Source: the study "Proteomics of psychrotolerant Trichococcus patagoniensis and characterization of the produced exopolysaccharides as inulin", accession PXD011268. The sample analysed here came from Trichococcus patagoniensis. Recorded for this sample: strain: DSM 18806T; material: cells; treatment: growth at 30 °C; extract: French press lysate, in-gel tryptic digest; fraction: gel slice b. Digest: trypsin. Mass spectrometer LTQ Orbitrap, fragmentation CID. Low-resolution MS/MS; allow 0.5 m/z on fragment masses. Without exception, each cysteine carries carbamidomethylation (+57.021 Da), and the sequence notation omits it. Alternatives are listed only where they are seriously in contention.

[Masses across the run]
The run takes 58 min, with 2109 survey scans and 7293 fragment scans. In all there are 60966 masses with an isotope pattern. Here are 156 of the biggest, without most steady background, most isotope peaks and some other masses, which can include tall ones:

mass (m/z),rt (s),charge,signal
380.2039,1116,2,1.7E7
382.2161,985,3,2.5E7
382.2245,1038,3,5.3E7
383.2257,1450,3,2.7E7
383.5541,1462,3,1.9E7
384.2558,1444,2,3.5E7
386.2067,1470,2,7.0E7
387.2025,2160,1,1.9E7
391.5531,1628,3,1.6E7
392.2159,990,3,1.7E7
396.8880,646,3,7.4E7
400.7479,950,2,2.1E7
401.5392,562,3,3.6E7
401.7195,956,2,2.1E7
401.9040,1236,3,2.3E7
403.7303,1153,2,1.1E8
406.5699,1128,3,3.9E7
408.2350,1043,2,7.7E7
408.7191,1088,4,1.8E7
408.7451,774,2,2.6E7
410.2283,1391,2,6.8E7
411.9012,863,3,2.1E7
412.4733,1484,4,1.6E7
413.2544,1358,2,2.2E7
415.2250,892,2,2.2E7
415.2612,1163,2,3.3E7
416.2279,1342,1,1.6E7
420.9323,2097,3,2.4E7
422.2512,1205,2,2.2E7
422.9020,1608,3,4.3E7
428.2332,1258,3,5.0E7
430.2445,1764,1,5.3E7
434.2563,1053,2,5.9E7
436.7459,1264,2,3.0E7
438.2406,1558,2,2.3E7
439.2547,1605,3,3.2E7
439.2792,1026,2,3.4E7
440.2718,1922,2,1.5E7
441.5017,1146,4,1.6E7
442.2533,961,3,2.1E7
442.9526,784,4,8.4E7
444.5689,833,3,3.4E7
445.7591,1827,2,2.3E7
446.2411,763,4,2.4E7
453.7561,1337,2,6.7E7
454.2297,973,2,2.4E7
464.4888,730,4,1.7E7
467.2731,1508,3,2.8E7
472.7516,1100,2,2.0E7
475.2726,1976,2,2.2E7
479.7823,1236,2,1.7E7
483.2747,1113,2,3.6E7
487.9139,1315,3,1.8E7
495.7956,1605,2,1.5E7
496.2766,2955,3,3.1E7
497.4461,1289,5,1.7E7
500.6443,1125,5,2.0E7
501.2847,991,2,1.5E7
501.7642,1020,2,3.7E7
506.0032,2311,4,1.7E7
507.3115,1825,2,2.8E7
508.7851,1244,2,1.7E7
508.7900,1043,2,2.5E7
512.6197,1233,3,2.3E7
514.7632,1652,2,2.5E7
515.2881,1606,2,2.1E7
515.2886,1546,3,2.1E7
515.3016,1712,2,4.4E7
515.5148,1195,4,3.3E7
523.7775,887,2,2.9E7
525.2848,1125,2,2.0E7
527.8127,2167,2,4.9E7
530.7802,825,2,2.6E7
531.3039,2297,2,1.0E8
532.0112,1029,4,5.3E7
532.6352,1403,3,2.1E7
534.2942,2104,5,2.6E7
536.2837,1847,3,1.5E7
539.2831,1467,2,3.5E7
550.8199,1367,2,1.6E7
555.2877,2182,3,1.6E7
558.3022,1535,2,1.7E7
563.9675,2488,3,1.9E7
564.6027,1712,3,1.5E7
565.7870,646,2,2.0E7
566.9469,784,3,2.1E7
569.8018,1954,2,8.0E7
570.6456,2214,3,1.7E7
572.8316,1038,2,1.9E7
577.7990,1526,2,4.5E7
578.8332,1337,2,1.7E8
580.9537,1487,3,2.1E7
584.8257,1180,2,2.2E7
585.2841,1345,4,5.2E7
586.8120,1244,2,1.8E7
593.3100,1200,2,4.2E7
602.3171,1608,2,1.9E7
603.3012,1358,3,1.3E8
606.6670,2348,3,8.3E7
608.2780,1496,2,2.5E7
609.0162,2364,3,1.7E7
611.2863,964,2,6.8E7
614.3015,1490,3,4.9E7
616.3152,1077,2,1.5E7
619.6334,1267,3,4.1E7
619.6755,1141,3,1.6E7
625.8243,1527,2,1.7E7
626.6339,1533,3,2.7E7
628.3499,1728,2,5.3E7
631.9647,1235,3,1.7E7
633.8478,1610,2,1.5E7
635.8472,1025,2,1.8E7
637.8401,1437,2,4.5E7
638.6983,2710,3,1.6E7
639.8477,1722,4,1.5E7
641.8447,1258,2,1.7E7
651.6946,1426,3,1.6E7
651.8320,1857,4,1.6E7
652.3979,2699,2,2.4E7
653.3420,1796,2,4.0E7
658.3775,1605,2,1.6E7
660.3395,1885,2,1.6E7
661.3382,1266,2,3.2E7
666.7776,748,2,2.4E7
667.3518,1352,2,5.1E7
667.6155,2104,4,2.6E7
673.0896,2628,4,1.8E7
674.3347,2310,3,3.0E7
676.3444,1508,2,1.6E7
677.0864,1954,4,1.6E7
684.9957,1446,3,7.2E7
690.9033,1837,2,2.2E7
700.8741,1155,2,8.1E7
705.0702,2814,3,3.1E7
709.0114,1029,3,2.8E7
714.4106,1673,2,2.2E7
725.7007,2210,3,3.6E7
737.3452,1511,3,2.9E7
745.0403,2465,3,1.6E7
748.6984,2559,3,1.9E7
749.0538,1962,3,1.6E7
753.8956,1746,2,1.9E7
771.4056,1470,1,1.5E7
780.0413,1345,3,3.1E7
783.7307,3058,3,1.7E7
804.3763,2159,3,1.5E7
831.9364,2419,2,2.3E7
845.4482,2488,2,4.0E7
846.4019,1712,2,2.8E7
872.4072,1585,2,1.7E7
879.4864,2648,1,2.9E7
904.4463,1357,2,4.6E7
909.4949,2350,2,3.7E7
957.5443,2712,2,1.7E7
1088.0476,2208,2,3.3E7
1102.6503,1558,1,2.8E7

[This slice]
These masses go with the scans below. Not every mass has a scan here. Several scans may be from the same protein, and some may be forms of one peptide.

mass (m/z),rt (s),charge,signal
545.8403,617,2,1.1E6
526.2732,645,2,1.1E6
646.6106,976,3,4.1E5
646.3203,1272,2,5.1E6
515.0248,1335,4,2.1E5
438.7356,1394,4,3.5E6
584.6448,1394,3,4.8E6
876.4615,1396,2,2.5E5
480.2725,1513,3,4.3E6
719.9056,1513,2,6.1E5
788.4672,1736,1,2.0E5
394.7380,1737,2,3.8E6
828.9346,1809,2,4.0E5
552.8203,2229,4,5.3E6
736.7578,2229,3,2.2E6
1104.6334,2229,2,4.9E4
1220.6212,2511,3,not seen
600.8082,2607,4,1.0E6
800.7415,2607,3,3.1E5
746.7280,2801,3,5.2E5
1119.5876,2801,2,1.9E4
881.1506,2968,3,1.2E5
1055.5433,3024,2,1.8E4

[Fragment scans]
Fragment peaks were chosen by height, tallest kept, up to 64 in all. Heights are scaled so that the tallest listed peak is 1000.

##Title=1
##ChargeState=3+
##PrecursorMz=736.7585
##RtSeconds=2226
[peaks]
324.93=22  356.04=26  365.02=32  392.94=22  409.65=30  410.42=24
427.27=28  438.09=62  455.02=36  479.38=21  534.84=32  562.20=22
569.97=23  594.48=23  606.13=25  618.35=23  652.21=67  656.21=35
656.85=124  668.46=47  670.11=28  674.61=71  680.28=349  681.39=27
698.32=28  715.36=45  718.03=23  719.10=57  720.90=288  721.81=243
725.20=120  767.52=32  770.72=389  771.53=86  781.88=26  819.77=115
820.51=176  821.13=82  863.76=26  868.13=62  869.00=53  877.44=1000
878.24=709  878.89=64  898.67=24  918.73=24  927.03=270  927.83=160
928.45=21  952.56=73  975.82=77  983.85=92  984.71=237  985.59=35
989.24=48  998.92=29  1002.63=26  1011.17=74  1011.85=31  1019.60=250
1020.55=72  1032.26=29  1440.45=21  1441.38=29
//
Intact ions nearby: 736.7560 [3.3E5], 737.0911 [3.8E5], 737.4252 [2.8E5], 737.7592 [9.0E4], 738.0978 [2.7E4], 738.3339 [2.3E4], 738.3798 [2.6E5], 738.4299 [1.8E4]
Shortlist:
1. GLANVDVVPVGKDRWAIITGK	0.99
Assignments: 594.48 y10 2+ | 720.90 y13 2+ | 770.72 y14 2+ | 819.77 y15 2+ | 877.44 y16 2+ | 927.03 y17 2+ | 983.85 y18 2+ | 656.85 y18 3+ | 1019.60 y19 2+ | 680.28 y19 3+ | 952.56 b18 2+

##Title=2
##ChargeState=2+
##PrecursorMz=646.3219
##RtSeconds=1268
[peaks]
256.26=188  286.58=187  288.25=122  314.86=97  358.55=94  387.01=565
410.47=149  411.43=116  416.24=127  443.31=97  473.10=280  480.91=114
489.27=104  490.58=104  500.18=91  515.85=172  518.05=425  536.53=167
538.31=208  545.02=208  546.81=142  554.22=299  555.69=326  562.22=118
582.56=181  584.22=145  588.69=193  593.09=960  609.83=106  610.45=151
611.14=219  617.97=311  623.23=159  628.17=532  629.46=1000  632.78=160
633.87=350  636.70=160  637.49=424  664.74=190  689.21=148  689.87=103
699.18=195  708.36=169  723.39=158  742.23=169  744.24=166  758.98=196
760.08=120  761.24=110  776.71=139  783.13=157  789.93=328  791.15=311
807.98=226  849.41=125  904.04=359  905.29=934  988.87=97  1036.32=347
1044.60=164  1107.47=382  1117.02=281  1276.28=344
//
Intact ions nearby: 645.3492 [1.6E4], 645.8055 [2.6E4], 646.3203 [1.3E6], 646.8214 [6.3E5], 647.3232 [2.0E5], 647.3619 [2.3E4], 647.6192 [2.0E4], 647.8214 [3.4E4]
Shortlist:
1. AIAMESTDGLQR	0.99
Assignments: 416.24 y3 | 473.10 y4 | 689.21 y6 | 905.29 y8 | 1036.32 y9 | 1107.47 y10 | 554.22 y10 2+ | 387.01 b4 | 637.49 precursor-H2O 2+

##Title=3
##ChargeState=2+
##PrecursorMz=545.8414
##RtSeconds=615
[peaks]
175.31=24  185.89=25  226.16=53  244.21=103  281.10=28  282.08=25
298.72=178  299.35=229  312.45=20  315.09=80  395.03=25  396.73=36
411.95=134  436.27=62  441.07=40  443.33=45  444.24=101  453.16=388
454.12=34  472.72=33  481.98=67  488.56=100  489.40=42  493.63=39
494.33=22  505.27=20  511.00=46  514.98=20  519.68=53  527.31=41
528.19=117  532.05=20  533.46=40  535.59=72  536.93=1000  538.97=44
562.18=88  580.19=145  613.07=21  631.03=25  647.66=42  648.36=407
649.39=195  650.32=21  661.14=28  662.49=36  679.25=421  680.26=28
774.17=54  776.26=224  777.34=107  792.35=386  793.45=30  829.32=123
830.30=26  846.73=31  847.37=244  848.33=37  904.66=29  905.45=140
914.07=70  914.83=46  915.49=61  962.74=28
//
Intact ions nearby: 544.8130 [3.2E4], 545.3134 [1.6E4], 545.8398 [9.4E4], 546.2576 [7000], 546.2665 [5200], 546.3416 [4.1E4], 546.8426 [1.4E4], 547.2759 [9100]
Shortlist:
1. NALIVHKAPK	0.99
Assignments: 244.21 y2 | 315.09 y3 | 443.33 y4 | 580.19 y5 | 679.25 y6 | 792.35 y7 | 905.45 y8 | 453.16 y8 2+ | 488.56 y9 2+ | 185.89 b2 | 411.95 b4 | 648.36 b6 | 776.26 b7 | 847.37 b8 | 562.18 y5-H2O | 281.10 b3-H2O | 395.03 b4-NH3 | 829.32 b8-H2O | 536.93 precursor-H2O 2+ | 649.39 b6 13C | 680.26 y6 13C | 777.34 b7 13C | 793.45 y7 13C | 848.33 b8 13C

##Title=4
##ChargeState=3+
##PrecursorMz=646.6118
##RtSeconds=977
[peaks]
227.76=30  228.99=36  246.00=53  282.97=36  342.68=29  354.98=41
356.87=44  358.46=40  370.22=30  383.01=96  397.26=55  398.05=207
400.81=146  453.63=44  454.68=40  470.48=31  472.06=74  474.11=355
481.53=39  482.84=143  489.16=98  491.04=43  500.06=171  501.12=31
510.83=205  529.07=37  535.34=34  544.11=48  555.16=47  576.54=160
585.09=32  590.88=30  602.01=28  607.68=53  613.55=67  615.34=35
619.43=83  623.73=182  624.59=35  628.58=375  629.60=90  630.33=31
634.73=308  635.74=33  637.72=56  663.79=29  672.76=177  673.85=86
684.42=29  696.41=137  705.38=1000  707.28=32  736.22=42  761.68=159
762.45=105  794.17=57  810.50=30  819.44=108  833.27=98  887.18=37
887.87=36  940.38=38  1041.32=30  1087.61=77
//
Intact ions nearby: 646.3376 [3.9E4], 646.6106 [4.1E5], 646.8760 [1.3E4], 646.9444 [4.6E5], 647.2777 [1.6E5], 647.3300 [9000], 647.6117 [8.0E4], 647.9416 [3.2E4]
Shortlist:
1. EGNDLYHEM[+15.9949]QESGVGEK	0.99
Assignments: 489.16 y5 | 576.54 y6 | 833.27 y8 | 623.73 y11 2+ | 761.68 y13 2+ | 819.44 y14 2+ | 529.07 b5 | 696.41 y12-H2O 2+ | 398.05 b4-H2O | 940.38 b8-H2O | 672.76 b11-H2O 2+ | 705.38 y7 or y12 2+

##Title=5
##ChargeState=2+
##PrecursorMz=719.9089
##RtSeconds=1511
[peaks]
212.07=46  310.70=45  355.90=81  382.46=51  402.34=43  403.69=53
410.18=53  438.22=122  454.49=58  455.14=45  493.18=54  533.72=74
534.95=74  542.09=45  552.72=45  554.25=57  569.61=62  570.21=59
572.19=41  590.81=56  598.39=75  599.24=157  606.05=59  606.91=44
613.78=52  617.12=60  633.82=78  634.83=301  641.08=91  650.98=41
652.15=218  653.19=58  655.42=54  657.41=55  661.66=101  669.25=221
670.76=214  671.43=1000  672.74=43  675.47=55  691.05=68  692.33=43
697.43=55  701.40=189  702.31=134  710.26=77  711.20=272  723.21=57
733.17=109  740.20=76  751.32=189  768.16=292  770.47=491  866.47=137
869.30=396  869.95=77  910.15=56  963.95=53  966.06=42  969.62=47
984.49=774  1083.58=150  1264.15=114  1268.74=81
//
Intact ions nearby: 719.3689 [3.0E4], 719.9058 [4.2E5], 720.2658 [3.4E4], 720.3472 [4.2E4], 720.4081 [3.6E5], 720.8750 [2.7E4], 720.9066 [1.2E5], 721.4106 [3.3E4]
Shortlist:
1. GLANVDVVPVGKDR	0.99
Assignments: 671.43 y6 | 770.47 y7 | 869.30 y8 | 984.49 y9 | 1083.58 y10 | 599.24 y11 2+ | 1268.74 y12 | 634.83 y12 2+ | 355.90 b4 | 455.14 b5 | 570.21 b6 | 669.25 b7 | 768.16 b8 | 438.22 b5-NH3 | 652.15 b7-NH3 | 751.32 b8-NH3 | 653.19 b7-NH3 13C

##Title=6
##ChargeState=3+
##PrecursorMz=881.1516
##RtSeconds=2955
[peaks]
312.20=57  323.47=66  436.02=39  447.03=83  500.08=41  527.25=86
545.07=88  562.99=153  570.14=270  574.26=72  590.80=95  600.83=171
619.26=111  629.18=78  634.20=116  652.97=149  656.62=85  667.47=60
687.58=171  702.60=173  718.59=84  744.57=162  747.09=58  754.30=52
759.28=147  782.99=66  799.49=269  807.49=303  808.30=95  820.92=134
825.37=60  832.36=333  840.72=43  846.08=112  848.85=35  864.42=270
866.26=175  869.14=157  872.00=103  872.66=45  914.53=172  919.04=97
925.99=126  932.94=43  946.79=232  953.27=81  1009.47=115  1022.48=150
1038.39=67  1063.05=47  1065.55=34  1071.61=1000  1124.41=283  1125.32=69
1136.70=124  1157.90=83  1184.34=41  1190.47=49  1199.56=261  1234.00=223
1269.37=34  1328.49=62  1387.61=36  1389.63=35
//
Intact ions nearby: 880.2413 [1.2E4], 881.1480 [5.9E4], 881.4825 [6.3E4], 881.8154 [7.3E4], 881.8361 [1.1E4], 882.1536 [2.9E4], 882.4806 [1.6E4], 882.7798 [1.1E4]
Shortlist:
1. GHIVQVIGPVVDVGFPLEEGVPDIR	0.90
Assignments: 500.08 y4 | 914.53 y8 | 1124.41 y10 | 562.99 y10 2+ | 1328.49 y12 | 634.20 b6 | 759.28 b15 2+ | 807.49 b16 2+ | 864.42 b17 2+ | 1022.48 b20 2+ | 1071.61 b21 2+ | 1234.00 b24 2+ | 1009.47 y9-H2O | 1125.32 y10 13C

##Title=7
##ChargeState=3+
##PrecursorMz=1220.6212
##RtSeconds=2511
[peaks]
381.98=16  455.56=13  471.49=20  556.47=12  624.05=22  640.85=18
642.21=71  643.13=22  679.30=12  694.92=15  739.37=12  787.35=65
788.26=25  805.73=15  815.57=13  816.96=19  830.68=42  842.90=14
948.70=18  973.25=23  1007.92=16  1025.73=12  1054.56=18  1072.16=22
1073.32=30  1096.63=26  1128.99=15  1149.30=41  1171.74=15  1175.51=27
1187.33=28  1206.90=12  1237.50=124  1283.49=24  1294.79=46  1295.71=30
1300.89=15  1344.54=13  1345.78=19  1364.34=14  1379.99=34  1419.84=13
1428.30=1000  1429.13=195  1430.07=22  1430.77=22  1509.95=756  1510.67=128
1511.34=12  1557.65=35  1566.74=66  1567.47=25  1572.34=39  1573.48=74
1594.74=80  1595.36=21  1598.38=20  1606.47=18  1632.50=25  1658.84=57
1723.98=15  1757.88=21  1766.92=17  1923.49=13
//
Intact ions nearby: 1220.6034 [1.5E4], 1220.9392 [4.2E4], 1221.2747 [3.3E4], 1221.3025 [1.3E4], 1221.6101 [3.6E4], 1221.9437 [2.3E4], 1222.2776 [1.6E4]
Shortlist:
1. LTEQGIYPAVDPLASSSSALSPEIVGDEHYDVATK	0.90
Assignments: 1096.63 y21 2+ | 1237.50 y24 2+ | 1294.79 y25 2+ | 1379.99 y27 2+ | 1428.30 y28 2+ | 1509.95 y29 2+ | 1594.74 y31 2+ | 1658.84 y32 2+ | 642.21 b6 | 973.25 b9 | 1187.33 b11 | 624.05 b6-H2O | 643.13 b6 13C

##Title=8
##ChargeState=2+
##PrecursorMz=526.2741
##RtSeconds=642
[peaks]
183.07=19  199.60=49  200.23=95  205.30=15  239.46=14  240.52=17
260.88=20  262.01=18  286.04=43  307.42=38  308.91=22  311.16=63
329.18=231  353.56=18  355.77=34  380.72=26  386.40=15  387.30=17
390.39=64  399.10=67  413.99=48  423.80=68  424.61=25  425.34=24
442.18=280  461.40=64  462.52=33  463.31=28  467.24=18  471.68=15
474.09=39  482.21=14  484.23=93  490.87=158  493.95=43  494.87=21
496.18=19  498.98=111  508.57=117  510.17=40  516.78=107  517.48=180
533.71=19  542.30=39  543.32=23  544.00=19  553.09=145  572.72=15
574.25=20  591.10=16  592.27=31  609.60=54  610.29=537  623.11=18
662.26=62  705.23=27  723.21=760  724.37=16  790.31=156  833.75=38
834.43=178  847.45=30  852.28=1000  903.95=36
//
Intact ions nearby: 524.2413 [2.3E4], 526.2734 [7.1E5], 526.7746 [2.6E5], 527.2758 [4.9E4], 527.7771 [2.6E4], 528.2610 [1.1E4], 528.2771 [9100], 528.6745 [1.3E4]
Shortlist:
1. AKELGYKGGE	0.99
Assignments: 553.09 y5 | 610.29 y6 | 723.21 y7 | 852.28 y8 | 490.87 y9 2+ | 200.23 b2 | 329.18 b3 | 442.18 b4 | 498.98 b5 | 662.26 b6 | 790.31 b7 | 847.45 b8 | 592.27 y6-H2O | 705.23 y7-H2O | 834.43 y8-H2O | 311.16 b3-H2O | 425.34 b4-NH3 | 517.48 precursor-H2O 2+ | 724.37 y7 13C

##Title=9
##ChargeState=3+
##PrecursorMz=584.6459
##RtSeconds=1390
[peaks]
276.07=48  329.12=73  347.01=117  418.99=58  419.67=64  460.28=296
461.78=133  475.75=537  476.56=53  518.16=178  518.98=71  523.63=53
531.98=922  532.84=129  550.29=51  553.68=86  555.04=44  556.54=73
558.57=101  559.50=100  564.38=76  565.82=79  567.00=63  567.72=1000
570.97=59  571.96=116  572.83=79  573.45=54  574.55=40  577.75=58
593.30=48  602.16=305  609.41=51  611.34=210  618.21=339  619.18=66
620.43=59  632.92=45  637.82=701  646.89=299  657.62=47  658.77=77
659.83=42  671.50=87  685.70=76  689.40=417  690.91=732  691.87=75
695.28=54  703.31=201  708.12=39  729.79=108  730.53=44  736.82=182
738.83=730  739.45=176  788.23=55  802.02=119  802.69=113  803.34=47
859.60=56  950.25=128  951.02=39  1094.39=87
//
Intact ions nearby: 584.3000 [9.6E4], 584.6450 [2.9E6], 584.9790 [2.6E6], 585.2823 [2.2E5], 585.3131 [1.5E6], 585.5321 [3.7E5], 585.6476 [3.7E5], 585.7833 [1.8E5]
Shortlist:
1. FQSAHHELIASAIATR	0.99
Assignments: 347.01 y3 | 460.28 y4 | 618.21 y6 | 689.40 y7 | 695.28 y13 2+ | 802.69 y15 2+ | 708.12 b6 | 950.25 b8 | 475.75 b8 2+ | 531.98 b9 2+ | 567.72 b10 2+ | 611.34 b11 2+ | 646.89 b12 2+ | 703.31 b13 2+ | 329.12 y3-H2O | 558.57 b10-H2O 2+ | 602.16 b11-H2O 2+ | 637.82 b12-H2O 2+ | 729.79 b14-H2O 2+ or y14-H2O 2+ | 738.83 y14 2+ or b14 2+ | 619.18 y6 13C

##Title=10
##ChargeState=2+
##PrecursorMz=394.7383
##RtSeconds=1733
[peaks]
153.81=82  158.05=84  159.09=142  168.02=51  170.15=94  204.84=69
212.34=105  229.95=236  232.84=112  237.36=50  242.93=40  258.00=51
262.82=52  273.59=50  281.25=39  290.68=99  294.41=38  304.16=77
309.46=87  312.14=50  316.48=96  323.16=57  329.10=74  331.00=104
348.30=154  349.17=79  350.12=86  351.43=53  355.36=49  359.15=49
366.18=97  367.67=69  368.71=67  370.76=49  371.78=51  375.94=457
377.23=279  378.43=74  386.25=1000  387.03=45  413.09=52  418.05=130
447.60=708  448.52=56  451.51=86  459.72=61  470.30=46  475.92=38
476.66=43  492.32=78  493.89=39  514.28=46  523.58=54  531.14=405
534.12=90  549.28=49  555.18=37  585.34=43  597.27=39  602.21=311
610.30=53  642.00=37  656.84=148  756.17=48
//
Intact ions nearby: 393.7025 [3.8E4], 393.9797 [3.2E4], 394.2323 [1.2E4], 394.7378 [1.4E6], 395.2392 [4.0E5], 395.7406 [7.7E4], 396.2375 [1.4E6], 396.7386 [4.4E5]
Shortlist:
1. WAIITGK	0.90
Assignments: 418.05 y4 | 531.14 y5 | 602.21 y6 | 258.00 b2 | 229.95 a2

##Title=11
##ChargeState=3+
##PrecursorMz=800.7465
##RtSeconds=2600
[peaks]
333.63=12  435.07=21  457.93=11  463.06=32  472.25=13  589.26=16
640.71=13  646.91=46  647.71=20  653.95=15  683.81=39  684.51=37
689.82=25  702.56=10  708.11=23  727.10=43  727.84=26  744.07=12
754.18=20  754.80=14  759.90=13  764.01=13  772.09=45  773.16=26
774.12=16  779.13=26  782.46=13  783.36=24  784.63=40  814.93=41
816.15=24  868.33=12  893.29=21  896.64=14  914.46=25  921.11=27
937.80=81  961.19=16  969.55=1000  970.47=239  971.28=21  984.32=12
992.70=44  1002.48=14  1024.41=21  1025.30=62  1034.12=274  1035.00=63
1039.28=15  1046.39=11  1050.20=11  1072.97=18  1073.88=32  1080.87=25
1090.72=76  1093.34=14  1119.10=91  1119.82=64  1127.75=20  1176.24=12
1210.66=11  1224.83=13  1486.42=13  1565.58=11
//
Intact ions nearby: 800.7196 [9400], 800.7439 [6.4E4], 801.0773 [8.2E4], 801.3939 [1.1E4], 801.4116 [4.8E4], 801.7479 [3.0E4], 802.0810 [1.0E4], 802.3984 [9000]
Shortlist:
1. YGIEPLVTITHFDCPM[+15.9949]HLIK	0.99
Assignments: 914.46 y7 | 708.11 y11 2+ | 921.11 y15 2+ | 969.55 y16 2+ | 646.91 y16 3+ | 1034.12 y17 2+ | 689.82 y17 3+ | 1090.72 y18 2+ | 1119.10 y19 2+ | 463.06 b4 | 937.80 b16-NH3 2+

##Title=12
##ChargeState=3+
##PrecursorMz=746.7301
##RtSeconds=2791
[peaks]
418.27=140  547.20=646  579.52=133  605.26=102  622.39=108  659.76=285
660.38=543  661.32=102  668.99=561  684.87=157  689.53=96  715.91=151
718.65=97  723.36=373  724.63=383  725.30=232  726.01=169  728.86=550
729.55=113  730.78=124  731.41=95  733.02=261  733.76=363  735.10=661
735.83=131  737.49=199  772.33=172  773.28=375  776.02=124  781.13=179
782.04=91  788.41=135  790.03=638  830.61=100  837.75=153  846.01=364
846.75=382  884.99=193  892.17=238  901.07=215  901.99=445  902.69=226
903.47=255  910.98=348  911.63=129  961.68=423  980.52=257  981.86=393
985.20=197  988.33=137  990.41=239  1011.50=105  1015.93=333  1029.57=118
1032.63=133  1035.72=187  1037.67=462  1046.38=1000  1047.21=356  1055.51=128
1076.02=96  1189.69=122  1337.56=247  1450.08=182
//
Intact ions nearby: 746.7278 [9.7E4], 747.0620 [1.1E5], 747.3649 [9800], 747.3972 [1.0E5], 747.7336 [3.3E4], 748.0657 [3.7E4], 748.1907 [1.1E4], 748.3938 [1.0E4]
Shortlist:
1. KAPTFDQLSSNFEILETGIK	0.99
Assignments: 418.27 y4 | 547.20 y5 | 660.38 y6 | 773.28 y7 | 1337.56 y12 | 726.01 y13 2+ | 1055.51 y19 2+ | 788.41 b7 | 988.33 b9 | 1189.69 b11 | 668.99 b12 2+ | 733.76 b13 2+ | 846.75 b15 2+ | 910.98 b16 2+ | 961.68 b17 2+ | 990.41 b18 2+ | 1046.38 b19 2+ | 659.76 b12-H2O 2+ | 1037.67 b19-H2O 2+ | 790.03 y14 2+ or b14 2+ | 661.32 y6 13C

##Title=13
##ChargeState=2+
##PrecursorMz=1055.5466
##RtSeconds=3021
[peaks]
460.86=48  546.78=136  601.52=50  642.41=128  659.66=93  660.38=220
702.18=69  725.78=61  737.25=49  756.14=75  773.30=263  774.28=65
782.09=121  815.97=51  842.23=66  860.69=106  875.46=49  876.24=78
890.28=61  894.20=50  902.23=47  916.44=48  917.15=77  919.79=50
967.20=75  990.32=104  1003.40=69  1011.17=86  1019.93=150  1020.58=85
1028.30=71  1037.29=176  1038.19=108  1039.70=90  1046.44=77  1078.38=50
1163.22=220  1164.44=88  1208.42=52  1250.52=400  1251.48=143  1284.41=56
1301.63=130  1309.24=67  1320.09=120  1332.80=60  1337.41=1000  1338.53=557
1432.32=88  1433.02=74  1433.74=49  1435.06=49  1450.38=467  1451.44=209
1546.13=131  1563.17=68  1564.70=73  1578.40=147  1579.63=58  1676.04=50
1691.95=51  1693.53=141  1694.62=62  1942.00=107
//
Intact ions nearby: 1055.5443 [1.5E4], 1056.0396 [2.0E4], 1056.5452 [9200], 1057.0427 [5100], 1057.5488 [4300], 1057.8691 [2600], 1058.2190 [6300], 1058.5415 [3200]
Shortlist:
1. APTFDQLSSNFEILETGIK	0.99
Assignments: 902.23 y8 | 1163.22 y10 | 1250.52 y11 | 725.78 y13 2+ | 1578.40 y14 | 1693.53 y15 | 1942.00 y17 | 1019.93 y18 2+ | 1208.42 b11 | 756.14 b7-NH3 | 842.23 b8-H2O | 660.38 y6 or y12-H2O 2+ | 773.30 y7 or b7 | 1337.41 y12 or b12 | 1450.38 b13 or y13 | 1046.44 precursor-H2O 2+ | 1251.48 y11 13C | 1694.62 y15 13C

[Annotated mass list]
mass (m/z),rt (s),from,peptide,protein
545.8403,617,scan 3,NALIVHKAPK,atpD
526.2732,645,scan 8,AKELGYKGGE,atpD
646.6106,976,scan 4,EGNDLYHEM[+15.9949]QESGVGEK,atpD
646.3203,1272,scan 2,AIAMESTDGLQR,atpD
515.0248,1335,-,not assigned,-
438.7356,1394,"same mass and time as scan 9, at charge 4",FQSAHHELIASAIATR,6-phospho-beta-glucosidase (A0A2T5INR2)
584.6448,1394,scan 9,FQSAHHELIASAIATR,6-phospho-beta-glucosidase (A0A2T5INR2)
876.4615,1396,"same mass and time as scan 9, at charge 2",FQSAHHELIASAIATR,6-phospho-beta-glucosidase (A0A2T5INR2)
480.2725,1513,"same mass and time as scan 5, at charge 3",GLANVDVVPVGKDR,6-phospho-beta-glucosidase (A0A2T5INR2)
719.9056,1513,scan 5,GLANVDVVPVGKDR,6-phospho-beta-glucosidase (A0A2T5INR2)
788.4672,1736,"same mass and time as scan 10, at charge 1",WAIITGK,6-phospho-beta-glucosidase (A0A2T5INR2)
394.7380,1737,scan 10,WAIITGK,6-phospho-beta-glucosidase (A0A2T5INR2)
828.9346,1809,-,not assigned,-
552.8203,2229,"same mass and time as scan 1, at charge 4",GLANVDVVPVGKDRWAIITGK,6-phospho-beta-glucosidase (A0A2T5INR2)
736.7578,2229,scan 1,GLANVDVVPVGKDRWAIITGK,6-phospho-beta-glucosidase (A0A2T5INR2)
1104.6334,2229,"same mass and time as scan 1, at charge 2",GLANVDVVPVGKDRWAIITGK,6-phospho-beta-glucosidase (A0A2T5INR2)
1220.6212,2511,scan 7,LTEQGIYPAVDPLASSSSALSPEIVGDEHYDVATK,atpD
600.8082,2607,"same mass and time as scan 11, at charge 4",YGIEPLVTITHFDCPM[+15.9949]HLIK,6-phospho-beta-glucosidase (A0A2T5INR2)
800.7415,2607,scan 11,YGIEPLVTITHFDCPM[+15.9949]HLIK,6-phospho-beta-glucosidase (A0A2T5INR2)
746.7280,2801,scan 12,KAPTFDQLSSNFEILETGIK,atpD
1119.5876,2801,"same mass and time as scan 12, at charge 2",KAPTFDQLSSNFEILETGIK,atpD
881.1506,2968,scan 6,GHIVQVIGPVVDVGFPLEEGVPDIR,atpD
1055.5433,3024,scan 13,APTFDQLSSNFEILETGIK,atpD

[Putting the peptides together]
- Scans 1, 5, 9, 10 and 11: 5 peptides of 6-phospho-beta-glucosidase (C8U37_104112, A0A2T5INR2). These scans cover residues 28-48, 123-142 and 206-221 of its 476 residues.
- Scans 2, 3, 4, 6, 7, 8, 12 and 13: 8 peptides of ATP synthase subunit beta (atpD, A0A2T5IN88). These scans cover residues 4-38, 63-74, 123-142, 196-212, 337-371 and 468-477 of its 477 residues.